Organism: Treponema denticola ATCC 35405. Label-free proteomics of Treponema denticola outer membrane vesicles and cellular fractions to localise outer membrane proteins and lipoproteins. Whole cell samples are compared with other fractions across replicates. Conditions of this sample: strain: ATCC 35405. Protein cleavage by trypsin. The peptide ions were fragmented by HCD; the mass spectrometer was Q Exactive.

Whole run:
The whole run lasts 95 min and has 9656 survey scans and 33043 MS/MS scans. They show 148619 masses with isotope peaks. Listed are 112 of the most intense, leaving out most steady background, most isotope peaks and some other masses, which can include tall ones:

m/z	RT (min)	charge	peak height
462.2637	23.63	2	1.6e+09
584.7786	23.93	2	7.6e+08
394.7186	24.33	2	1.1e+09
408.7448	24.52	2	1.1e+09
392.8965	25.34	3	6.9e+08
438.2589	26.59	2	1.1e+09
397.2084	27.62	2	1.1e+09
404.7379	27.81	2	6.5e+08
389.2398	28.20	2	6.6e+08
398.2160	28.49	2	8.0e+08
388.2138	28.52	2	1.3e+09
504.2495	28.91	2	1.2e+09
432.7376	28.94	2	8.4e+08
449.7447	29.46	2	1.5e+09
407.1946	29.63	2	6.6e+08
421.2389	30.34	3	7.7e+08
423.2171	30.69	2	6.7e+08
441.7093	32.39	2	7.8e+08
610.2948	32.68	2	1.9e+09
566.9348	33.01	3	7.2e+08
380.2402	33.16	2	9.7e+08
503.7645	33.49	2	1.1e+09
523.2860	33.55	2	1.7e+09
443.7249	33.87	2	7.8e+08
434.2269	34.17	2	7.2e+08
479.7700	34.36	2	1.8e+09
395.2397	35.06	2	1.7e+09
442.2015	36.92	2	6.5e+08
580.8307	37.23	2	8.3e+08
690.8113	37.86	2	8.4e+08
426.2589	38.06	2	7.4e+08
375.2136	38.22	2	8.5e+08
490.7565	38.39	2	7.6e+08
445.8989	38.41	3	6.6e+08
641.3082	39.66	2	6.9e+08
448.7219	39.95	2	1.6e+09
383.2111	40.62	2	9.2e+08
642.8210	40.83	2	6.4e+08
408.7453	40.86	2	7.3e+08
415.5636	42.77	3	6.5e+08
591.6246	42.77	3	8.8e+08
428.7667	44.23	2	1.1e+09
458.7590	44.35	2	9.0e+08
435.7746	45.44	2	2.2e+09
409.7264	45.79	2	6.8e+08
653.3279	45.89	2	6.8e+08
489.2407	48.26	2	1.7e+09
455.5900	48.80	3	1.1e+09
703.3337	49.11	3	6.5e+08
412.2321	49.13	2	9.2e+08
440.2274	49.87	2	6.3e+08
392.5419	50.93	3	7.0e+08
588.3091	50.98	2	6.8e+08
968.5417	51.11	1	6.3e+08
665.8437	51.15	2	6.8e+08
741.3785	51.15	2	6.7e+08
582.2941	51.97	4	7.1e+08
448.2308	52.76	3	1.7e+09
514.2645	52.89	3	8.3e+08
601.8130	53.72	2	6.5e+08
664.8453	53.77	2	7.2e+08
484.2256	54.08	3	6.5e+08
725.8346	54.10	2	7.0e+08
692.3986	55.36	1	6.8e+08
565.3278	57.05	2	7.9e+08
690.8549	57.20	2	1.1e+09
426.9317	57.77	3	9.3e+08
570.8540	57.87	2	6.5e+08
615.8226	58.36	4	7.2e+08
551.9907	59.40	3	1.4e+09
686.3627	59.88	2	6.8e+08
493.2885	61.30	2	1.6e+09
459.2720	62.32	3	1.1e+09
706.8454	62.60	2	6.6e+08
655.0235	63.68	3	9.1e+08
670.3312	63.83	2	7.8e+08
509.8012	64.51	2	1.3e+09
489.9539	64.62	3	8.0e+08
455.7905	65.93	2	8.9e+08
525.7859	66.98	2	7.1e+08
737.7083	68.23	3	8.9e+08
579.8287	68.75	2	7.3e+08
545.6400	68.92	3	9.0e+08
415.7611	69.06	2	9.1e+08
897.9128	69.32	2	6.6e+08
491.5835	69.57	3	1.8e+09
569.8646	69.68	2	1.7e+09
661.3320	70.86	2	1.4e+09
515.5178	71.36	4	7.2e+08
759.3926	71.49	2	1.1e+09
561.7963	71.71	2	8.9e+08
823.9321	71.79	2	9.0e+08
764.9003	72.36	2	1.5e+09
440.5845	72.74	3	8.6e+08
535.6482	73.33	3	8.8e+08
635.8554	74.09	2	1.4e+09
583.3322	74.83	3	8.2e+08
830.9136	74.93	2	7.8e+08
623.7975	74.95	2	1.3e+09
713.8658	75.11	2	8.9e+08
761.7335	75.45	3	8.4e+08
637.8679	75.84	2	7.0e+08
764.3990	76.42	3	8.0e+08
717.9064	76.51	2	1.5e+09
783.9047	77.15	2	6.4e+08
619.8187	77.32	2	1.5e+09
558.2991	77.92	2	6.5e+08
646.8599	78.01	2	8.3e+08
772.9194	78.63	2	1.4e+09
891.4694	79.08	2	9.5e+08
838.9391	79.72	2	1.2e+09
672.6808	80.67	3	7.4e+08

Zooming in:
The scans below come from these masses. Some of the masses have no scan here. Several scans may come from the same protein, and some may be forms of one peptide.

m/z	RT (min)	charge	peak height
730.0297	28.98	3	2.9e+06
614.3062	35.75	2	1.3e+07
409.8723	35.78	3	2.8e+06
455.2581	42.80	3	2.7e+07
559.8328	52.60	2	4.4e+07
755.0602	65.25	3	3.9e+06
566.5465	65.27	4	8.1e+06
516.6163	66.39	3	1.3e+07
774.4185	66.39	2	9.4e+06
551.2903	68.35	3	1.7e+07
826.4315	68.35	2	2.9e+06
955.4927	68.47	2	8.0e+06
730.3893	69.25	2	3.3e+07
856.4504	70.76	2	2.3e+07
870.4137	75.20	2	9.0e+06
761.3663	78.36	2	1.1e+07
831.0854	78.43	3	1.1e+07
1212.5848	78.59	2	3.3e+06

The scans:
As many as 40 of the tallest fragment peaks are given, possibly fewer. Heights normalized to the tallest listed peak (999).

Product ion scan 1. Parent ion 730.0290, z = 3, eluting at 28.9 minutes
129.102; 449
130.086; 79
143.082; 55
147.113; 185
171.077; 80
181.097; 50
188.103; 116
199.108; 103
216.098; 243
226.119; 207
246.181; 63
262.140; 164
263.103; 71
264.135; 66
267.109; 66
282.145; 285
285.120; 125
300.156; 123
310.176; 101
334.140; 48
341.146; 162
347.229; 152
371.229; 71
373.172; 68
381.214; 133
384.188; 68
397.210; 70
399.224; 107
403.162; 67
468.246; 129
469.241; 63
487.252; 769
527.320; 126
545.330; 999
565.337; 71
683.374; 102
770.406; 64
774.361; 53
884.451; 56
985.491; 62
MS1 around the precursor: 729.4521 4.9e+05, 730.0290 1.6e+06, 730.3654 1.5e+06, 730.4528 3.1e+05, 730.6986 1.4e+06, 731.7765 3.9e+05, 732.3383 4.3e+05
Ion assignments: 147.113 = y(1) | 262.140 = y(2) | 487.252 = y(4) | 683.374 = y(6) | 770.406 = y(7) | 884.451 = y(8) | 985.491 = y(9) | 216.098 = b(2) | 774.361 = b(7) | 129.102 = y(1)-H2O | 130.086 = y(1)-NH3 | 373.172 = y(3)-NH3 | 469.241 = y(4)-H2O | 285.120 = b(3)-H2O | 384.188 = b(4)-H2O | 188.103 = a(2) | 341.146 = int(PQD) | 381.214 = int(SPVP)
Best match: NTSVKEDVSDKTNSPVPQDK, 90%
From: Uncharacterized protein (TDE_2595, Q73JI0)

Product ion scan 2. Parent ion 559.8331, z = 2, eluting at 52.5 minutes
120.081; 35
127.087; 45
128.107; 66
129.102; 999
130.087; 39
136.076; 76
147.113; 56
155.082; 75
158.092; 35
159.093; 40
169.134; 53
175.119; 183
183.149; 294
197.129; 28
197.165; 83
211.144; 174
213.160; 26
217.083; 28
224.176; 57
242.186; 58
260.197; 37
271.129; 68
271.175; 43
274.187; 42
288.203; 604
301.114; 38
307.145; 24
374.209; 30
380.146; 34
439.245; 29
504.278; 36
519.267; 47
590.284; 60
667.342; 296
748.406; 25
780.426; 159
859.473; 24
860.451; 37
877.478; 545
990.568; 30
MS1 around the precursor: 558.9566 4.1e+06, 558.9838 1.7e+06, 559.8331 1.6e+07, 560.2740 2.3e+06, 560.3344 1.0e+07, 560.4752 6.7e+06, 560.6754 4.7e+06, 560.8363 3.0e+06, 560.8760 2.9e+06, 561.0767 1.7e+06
Ion assignments: 175.119 = y(1) | 288.203 = y(2) | 504.278 = y(4) | 667.342 = y(5) | 780.426 = y(6) | 877.478 = y(7) | 439.245 = y(7)(2+) | 990.568 = y(8) | 242.186 = b(2) | 158.092 = y(1)-NH3 | 271.175 = y(2)-NH3 | 859.473 = y(7)-H2O | 860.451 = y(7)-NH3 | 224.176 = b(2)-H2O | 183.149 = int(IP-CO) | 211.144 = int(IP) | 217.083 = int(TD) | 374.209 = int(PLY) | 380.146 = int(YTD) | 590.284 = int(PLYTD) | 136.076 = imm. Y
Best match: KIPLYTDLR, 99%
From: Uncharacterized protein (TDE_2595, Q73JI0)

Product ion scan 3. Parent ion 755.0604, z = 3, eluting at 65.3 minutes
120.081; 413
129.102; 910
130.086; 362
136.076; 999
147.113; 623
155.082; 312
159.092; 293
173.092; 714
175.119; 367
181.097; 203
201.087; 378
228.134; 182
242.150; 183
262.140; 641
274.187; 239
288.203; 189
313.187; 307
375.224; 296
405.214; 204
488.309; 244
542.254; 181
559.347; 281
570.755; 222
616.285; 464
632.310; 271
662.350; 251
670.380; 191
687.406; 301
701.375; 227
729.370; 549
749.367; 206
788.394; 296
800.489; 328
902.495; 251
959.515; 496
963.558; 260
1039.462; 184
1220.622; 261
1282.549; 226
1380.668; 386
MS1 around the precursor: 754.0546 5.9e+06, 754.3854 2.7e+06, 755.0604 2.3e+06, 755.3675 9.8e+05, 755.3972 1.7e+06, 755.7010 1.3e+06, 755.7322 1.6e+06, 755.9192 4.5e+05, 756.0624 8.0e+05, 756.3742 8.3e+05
Ion assignments: 147.113 = y(1) | 262.140 = y(2) | 375.224 = y(3) | 488.309 = y(4) | 559.347 = y(5) | 687.406 = y(6) | 800.489 = y(7) | 963.558 = y(8) | 201.087 = b(2) | 129.102 = y(1)-H2O | 130.086 = y(1)-NH3 | 670.380 = y(6)-NH3 | 173.092 = a(2) | 242.150 = int(IQ) | 313.187 = int(IQA) | 405.214 = int(QYI) | 136.076 = imm. Y
Best match: AEPPKNEKDYQYIQALLDK, 99%
From: Uncharacterized protein (TDE_2595, Q73JI0)

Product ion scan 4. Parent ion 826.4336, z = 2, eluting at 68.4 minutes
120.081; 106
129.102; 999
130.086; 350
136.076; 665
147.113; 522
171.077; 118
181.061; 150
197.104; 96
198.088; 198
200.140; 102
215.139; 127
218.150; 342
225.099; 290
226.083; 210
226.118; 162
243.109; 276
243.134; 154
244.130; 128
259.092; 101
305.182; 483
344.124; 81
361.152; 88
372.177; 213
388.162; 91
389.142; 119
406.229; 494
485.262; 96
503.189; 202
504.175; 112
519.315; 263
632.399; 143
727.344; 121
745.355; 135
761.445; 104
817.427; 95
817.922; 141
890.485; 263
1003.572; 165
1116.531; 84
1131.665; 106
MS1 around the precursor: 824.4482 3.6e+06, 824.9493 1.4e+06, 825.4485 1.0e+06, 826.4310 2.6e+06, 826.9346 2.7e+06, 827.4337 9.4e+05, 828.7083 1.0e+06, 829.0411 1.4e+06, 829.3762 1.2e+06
Ion assignments: 147.113 = y(1) | 218.150 = y(2) | 305.182 = y(3) | 406.229 = y(4) | 519.315 = y(5) | 632.399 = y(6) | 761.445 = y(7) | 890.485 = y(8) | 1003.572 = y(9) | 1131.665 = y(10) | 243.109 = b(2) | 129.102 = y(1)-H2O | 130.086 = y(1)-NH3 | 200.140 = y(2)-H2O | 225.099 = b(2)-H2O | 226.083 = b(2)-NH3 | 388.162 = b(3)-H2O | 389.142 = b(3)-NH3 | 503.189 = b(4)-H2O | 504.175 = b(4)-NH3 | 745.355 = b(6)-NH3 | 1116.531 = b(9)-NH3 | 817.427 = prec-H2O(2+) | 817.922 = prec-NH3(2+) | 215.139 = int(LT) | 243.134 = int(LE) | 244.130 = int(DK) | 259.092 = int(EE) | 372.177 = int(LEE) | 485.262 = int(LEEI) | 136.076 = imm. Y
Best match: QNYDKLEEILTSAK, 99%
From: Phenylalanine--tRNA ligase beta subunit (pheT, Q73LD8)

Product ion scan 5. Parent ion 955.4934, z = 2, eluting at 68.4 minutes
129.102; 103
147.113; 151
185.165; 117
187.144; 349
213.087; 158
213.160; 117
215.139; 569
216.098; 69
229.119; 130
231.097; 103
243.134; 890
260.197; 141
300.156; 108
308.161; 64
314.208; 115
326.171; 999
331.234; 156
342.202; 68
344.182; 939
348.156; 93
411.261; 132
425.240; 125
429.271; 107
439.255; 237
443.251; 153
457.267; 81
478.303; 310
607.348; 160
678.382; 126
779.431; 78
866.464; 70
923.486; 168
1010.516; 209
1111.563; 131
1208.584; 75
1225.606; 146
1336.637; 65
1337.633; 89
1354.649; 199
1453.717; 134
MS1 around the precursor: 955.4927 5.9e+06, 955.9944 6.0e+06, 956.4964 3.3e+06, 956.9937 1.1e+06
Ion assignments: 147.113 = y(1) | 260.197 = y(2) | 331.234 = y(3) | 478.303 = y(4) | 607.348 = y(5) | 678.382 = y(6) | 779.431 = y(7) | 866.464 = y(8) | 923.486 = y(9) | 1010.516 = y(10) | 1111.563 = y(11) | 1225.606 = y(12) | 1354.649 = y(13) | 1453.717 = y(14) | 243.134 = b(2) | 344.182 = b(3) | 457.267 = b(4) | 129.102 = y(1)-H2O | 314.208 = y(3)-NH3 | 1208.584 = y(12)-NH3 | 1336.637 = y(13)-H2O | 1337.633 = y(13)-NH3 | 326.171 = b(3)-H2O | 439.255 = b(4)-H2O | 215.139 = a(2) | 429.271 = a(4) | 185.165 = int(IV-CO) | 213.087 = int(ET-H2O) | 213.160 = int(IV) | 216.098 = int(NT) | 229.119 = int(VE) | 231.097 = int(ET) | 342.202 = int(IVE) | 348.156 = int(AEF) | 443.251 = int(ETIV)
Best match: IETIVENTSGSTAEFALK, 99%
From: Uncharacterized protein (TDE_2595, Q73JI0)

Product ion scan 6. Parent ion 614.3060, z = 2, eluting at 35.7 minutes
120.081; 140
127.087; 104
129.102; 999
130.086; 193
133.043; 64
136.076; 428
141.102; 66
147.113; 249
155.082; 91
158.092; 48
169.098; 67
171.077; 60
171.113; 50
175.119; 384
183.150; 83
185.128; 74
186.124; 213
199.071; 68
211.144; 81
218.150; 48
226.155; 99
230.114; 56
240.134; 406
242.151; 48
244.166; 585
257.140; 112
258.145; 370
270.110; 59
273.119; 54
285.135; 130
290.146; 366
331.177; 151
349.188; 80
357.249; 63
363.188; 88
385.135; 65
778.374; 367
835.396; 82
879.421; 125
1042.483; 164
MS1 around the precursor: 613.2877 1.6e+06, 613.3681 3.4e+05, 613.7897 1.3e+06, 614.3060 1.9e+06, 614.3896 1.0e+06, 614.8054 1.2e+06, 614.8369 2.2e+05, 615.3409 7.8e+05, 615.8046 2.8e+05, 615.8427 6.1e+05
Ion assignments: 175.119 = y(1) | 290.146 = y(2) | 778.374 = y(6) | 879.421 = y(7) | 1042.483 = y(8) | 186.124 = b(2) | 349.188 = b(3) | 158.092 = y(1)-NH3 | 273.119 = y(2)-NH3 | 169.098 = b(2)-NH3 | 331.177 = b(3)-H2O | 136.076 = imm. Y
Best match: GKYTPLYDDR, 99%
From: Uncharacterized protein (TDE_2595, Q73JI0)

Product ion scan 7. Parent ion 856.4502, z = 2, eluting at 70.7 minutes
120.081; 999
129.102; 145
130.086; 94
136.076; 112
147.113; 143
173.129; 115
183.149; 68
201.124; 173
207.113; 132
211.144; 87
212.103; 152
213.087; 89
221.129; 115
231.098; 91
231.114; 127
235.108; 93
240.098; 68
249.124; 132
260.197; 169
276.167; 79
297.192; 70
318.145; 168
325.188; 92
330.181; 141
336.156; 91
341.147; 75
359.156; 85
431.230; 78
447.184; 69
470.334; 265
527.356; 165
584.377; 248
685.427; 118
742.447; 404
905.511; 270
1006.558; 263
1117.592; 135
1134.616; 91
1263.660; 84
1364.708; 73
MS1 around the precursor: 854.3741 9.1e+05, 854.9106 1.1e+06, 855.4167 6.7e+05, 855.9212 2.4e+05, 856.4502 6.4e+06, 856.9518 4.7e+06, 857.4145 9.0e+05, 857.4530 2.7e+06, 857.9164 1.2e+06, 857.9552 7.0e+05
Ion assignments: 147.113 = y(1) | 260.197 = y(2) | 470.334 = y(4) | 527.356 = y(5) | 584.377 = y(6) | 685.427 = y(7) | 742.447 = y(8) | 905.511 = y(9) | 1006.558 = y(10) | 1134.616 = y(11) | 1263.660 = y(12) | 1364.708 = y(13) | 201.124 = b(2) | 129.102 = y(1)-H2O | 130.086 = y(1)-NH3 | 1117.592 = y(11)-NH3 | 330.181 = b(3)-H2O | 431.230 = b(4)-H2O | 173.129 = a(2) | 183.149 = int(PL-CO) | 207.113 = int(SF-CO) | 211.144 = int(PL) | 212.103 = int(GGP) | 213.087 = int(TE-H2O) | 221.129 = int(FT-CO) | 231.098 = int(TE) | 231.114 = int(FT-H2O) | 235.108 = int(SF) | 249.124 = int(FT) | 318.145 = int(SFT-H2O) | 325.188 = int(GGPL) | 336.156 = int(SFT) | 341.147 = int(TEQ-H2O) | 359.156 = int(TEQ) | 120.081 = imm. F | 136.076 = imm. Y
Best match: LSFTEQTYGTGGPLLK, 99%
From: Uncharacterized protein (TDE_2595, Q73JI0)

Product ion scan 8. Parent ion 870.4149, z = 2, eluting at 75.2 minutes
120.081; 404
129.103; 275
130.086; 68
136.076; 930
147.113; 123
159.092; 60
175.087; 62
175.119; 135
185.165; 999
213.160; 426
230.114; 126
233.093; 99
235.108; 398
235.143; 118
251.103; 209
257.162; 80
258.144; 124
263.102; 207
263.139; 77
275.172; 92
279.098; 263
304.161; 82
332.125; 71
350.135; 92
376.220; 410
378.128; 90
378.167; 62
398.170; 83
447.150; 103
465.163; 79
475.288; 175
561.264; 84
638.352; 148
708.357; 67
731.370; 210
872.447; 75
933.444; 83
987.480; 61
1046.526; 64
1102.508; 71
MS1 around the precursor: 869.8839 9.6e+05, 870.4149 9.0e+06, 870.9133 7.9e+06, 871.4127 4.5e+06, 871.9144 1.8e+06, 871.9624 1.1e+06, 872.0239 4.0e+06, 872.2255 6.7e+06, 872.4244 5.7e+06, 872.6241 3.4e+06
Ion assignments: 147.113 = y(1) | 275.172 = y(2) | 475.288 = y(4) | 638.352 = y(5) | 872.447 = y(7) | 987.480 = y(8) | 1102.508 = y(9) | 213.160 = b(2) | 376.220 = b(3) | 129.103 = y(1)-H2O | 130.086 = y(1)-NH3 | 257.162 = y(2)-H2O | 258.144 = y(2)-NH3 | 185.165 = a(2) | 230.114 = int(TQ) | 235.108 = int(SF) | 235.143 = int(VY-CO) | 251.103 = int(YD-CO) | 263.102 = int(DF) | 263.139 = int(VY) | 279.098 = int(YD) | 332.125 = int(DSF-H2O) | 350.135 = int(DSF) | 378.128 = int(DFD) | 378.167 = int(VYD) | 398.170 = int(SFY) | 465.163 = int(FDDS) | 120.081 = imm. F | 136.076 = imm. Y
Best match: IVYDFDDSFYVTQK, 99%
From: Uncharacterized protein (TDE_2595, Q73JI0)

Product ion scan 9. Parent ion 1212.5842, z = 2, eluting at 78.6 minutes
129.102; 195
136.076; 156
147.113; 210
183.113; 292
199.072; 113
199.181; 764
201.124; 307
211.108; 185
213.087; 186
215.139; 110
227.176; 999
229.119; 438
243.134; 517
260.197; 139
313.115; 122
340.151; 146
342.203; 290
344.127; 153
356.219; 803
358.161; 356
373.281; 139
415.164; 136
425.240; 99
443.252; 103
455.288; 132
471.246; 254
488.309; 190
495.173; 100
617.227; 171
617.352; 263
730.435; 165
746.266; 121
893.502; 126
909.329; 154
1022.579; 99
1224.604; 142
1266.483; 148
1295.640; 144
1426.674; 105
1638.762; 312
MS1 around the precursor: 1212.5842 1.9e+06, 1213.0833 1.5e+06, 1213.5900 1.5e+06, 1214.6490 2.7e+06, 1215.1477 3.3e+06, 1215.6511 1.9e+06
Ion assignments: 147.113 = y(1) | 260.197 = y(2) | 373.281 = y(3) | 488.309 = y(4) | 617.352 = y(5) | 730.435 = y(6) | 893.502 = y(7) | 1224.604 = y(10) | 1295.640 = y(11) | 1426.674 = y(12) | 1638.762 = y(14) | 227.176 = b(2) | 356.219 = b(3) | 455.288 = b(4) | 129.102 = y(1)-H2O | 199.181 = a(2) | 201.124 = int(EV-CO) | 211.108 = int(EV-H2O) | 213.087 = int(PD) | 215.139 = int(LE-CO) | 229.119 = int(EV) | 243.134 = int(LE) | 340.151 = int(EVE-H2O) | 342.203 = int(LEV) | 344.127 = int(PDM) | 358.161 = int(EVE) | 415.164 = int(PDMA) | 471.246 = int(LEVE) | 495.173 = int(SDEY) | 617.227 = int(PDMASD) | 136.076 = imm. Y
Best match: ILEVESNPDMASDEYIEDLIK picked at isotope +1, 99%
From: Uncharacterized protein (TDE_2595, Q73JI0)

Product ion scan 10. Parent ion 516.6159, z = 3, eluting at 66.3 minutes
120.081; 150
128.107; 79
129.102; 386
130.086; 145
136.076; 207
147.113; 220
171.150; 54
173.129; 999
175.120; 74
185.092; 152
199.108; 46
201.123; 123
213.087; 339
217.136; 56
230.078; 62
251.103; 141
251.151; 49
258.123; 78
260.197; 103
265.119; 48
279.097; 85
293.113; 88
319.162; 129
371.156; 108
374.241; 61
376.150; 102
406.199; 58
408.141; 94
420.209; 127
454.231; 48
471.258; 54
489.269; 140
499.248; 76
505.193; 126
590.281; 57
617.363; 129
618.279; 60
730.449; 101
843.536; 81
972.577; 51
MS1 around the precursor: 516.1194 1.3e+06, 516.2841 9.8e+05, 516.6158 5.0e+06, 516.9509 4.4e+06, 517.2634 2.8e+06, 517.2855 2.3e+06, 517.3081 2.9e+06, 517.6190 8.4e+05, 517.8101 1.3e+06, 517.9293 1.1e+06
Ion assignments: 147.113 = y(1) | 260.197 = y(2) | 374.241 = y(3) | 489.269 = y(4) | 617.363 = y(5) | 730.449 = y(6) | 843.536 = y(7) | 972.577 = y(8) | 201.123 = b(2) | 129.102 = y(1)-H2O | 130.086 = y(1)-NH3 | 471.258 = y(4)-H2O | 173.129 = a(2) | 185.092 = int(PD-CO) | 213.087 = int(PD) | 230.078 = int(DN) | 251.103 = int(DY-CO) | 265.119 = int(YE-CO) | 279.097 = int(DY) | 293.113 = int(YE) | 376.150 = int(PDY) | 406.199 = int(YEL) | 408.141 = int(DYE) | 505.193 = int(PDYE) | 618.279 = int(PDYEL) | 136.076 = imm. Y
Best match: SLPDYELLKDNLK, 99%
From: Uncharacterized protein (TDE_2595, Q73JI0)

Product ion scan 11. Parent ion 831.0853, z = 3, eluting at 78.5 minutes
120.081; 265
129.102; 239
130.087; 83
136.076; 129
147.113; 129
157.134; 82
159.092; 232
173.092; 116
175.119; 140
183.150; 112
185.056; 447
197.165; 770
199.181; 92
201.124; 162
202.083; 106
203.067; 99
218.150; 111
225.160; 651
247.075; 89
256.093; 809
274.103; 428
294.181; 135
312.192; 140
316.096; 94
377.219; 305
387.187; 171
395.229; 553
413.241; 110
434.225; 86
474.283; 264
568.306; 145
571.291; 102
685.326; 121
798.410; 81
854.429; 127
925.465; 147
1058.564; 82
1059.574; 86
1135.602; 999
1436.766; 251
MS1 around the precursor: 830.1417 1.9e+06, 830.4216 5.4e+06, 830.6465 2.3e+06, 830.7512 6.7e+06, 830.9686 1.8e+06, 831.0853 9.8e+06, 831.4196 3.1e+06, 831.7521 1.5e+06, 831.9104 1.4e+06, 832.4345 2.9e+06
Ion assignments: 147.113 = y(1) | 218.150 = y(2) | 434.225 = y(4) | 685.326 = y(6) | 798.410 = y(7) | 1058.564 = y(9) | 203.067 = b(2) | 274.103 = b(3) | 387.187 = b(4) | 129.102 = y(1)-H2O | 130.087 = y(1)-NH3 | 201.124 = y(2)-NH3 | 185.056 = b(2)-H2O | 256.093 = b(3)-H2O | 120.081 = imm. F | 1059.574 = y(9) M+1
Best match: DSAIISANSDLAC(cam)LFLLNHSEAK picked at isotope +2, 90%
From: Uncharacterized protein (TDE_2595, Q73JI0)

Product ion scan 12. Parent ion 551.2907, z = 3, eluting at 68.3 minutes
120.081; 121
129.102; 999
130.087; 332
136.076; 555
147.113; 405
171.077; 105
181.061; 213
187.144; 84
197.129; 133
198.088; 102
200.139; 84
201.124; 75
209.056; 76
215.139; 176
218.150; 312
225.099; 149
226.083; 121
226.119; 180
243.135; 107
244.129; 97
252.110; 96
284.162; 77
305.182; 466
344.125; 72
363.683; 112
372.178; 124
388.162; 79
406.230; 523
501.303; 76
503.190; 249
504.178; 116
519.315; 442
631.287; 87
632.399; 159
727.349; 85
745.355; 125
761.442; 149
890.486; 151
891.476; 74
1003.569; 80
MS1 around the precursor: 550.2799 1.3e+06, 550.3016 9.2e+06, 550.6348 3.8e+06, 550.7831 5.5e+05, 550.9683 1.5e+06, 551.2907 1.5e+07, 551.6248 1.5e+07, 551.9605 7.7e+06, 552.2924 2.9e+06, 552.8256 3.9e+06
The same neutral mass as scan 4, at another charge and at about the same time. Shared peaks include that scan's y(2), y(3), y(4), y(5), y(6), y(7), y(8) and y(9).
Ion assignments: 147.113 = y(1) | 218.150 = y(2) | 305.182 = y(3) | 406.230 = y(4) | 519.315 = y(5) | 632.399 = y(6) | 761.442 = y(7) | 890.486 = y(8) | 1003.569 = y(9) | 129.102 = y(1)-H2O | 130.087 = y(1)-NH3 | 200.139 = y(2)-H2O | 201.124 = y(2)-NH3 | 501.303 = y(5)-H2O | 225.099 = b(2)-H2O | 226.083 = b(2)-NH3 | 388.162 = b(3)-H2O | 503.190 = b(4)-H2O | 504.178 = b(4)-NH3 | 631.287 = b(5)-H2O | 745.355 = b(6)-NH3 | 187.144 = int(LT-CO) | 197.129 = int(LT-H2O) | 215.139 = int(LT) | 243.135 = int(LE) | 244.129 = int(DK) | 372.178 = int(LEE) | 136.076 = imm. Y
Best match: QNYDKLEEILTSAK, 99%
From: Phenylalanine--tRNA ligase beta subunit (pheT, Q73LD8)

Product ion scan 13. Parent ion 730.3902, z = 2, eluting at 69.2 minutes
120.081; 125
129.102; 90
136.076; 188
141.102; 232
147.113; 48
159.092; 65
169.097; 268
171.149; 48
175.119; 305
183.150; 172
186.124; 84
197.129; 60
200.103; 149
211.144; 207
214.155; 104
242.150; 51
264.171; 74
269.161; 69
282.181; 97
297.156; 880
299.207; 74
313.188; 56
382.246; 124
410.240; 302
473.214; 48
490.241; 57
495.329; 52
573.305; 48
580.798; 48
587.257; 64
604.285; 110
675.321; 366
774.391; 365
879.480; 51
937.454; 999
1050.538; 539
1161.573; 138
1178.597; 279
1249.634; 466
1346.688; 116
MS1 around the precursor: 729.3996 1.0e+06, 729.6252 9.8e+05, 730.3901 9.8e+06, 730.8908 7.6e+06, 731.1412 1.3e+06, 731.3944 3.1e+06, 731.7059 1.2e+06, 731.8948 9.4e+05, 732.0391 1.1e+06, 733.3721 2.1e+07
Ion assignments: 175.119 = y(1) | 490.241 = y(3) | 604.285 = y(4) | 675.321 = y(5) | 774.391 = y(6) | 937.454 = y(7) | 1050.538 = y(8) | 1178.597 = y(9) | 1249.634 = y(10) | 1346.688 = y(11) | 211.144 = b(2) | 282.181 = b(3) | 410.240 = b(4) | 473.214 = y(3)-NH3 | 587.257 = y(4)-NH3 | 1161.573 = y(9)-NH3 | 580.798 = y(9)-H2O(2+) | 264.171 = b(3)-H2O | 183.150 = a(2) | 382.246 = a(4) | 141.102 = int(PA-CO) | 169.097 = int(PA) | 200.103 = int(AQ) | 214.155 = int(QI-CO) | 242.150 = int(QI) | 297.156 = int(PAQ) | 313.188 = int(AQI) | 573.305 = int(PAQIY) | 136.076 = imm. Y | 159.092 = imm. W
Best match: IPAQIYVANWER, 99%
From: Uncharacterized protein (TDE_2595, Q73JI0)

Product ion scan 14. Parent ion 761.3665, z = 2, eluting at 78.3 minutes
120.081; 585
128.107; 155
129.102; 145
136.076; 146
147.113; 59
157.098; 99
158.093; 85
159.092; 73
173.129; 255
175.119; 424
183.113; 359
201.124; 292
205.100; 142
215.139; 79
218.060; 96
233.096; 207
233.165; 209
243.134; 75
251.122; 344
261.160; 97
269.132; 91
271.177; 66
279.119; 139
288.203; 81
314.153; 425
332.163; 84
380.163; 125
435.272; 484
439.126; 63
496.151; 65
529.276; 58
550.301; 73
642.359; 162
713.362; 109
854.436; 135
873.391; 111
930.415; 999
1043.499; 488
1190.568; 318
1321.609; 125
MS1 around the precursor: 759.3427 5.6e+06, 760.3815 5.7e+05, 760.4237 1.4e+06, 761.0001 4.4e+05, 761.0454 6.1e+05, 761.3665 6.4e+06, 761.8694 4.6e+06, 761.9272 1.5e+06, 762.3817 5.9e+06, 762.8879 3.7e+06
Ion assignments: 175.119 = y(1) | 288.203 = y(2) | 435.272 = y(3) | 550.301 = y(4) | 713.362 = y(5) | 873.391 = y(6) | 930.415 = y(7) | 1043.499 = y(8) | 1190.568 = y(9) | 1321.609 = y(10) | 201.124 = b(2) | 332.163 = b(3) | 158.093 = y(1)-NH3 | 271.177 = y(2)-NH3 | 183.113 = b(2)-H2O | 314.153 = b(3)-H2O | 173.129 = a(2) | 205.100 = int(TM-CO) | 218.060 = int(GC(cam)) | 233.096 = int(TM) | 233.165 = int(FI-CO) | 251.122 = int(MF-CO) | 261.160 = int(FI) | 279.119 = int(MF) | 380.163 = int(TMF) | 439.126 = int(C(cam)YD) | 496.151 = int(GC(cam)YD) | 120.081 = imm. F | 136.076 = imm. Y
Best match: VTMFIGC(cam)YDFLR, 99%
From: Uncharacterized protein (TDE_2595, Q73JI0)

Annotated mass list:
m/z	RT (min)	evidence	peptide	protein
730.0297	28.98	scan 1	NTSVKEDVSDKTNSPVPQDK	Uncharacterized protein (Q73JI0)
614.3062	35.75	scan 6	GKYTPLYDDR	Uncharacterized protein (Q73JI0)
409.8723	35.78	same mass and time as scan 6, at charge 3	GKYTPLYDDR	Uncharacterized protein (Q73JI0)
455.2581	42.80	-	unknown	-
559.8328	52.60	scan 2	KIPLYTDLR	Uncharacterized protein (Q73JI0)
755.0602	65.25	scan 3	AEPPKNEKDYQYIQALLDK	Uncharacterized protein (Q73JI0)
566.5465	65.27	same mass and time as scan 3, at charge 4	AEPPKNEKDYQYIQALLDK	Uncharacterized protein (Q73JI0)
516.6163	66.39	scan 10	SLPDYELLKDNLK	Uncharacterized protein (Q73JI0)
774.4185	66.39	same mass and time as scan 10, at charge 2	SLPDYELLKDNLK	Uncharacterized protein (Q73JI0)
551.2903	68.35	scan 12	QNYDKLEEILTSAK	pheT
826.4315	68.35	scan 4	QNYDKLEEILTSAK	pheT
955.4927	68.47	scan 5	IETIVENTSGSTAEFALK	Uncharacterized protein (Q73JI0)
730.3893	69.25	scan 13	IPAQIYVANWER	Uncharacterized protein (Q73JI0)
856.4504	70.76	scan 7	LSFTEQTYGTGGPLLK	Uncharacterized protein (Q73JI0)
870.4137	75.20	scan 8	IVYDFDDSFYVTQK	Uncharacterized protein (Q73JI0)
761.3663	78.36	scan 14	VTMFIGC(cam)YDFLR	Uncharacterized protein (Q73JI0)
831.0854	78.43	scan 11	DSAIISANSDLAC(cam)LFLLNHSEAK picked at isotope +2	Uncharacterized protein (Q73JI0)
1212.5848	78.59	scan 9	ILEVESNPDMASDEYIEDLIK picked at isotope +1	Uncharacterized protein (Q73JI0)

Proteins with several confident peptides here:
- Scans 1, 2, 3, 5, 6, 7, 8, 9, 10, 11, 13 and 14: 12 peptides of Uncharacterized protein (TDE_2595, Q73JI0). These scans cover residues 23-35, 56-65, 103-150, 162-170, 186-220, 264-275 and 278-337 of its 348 residues.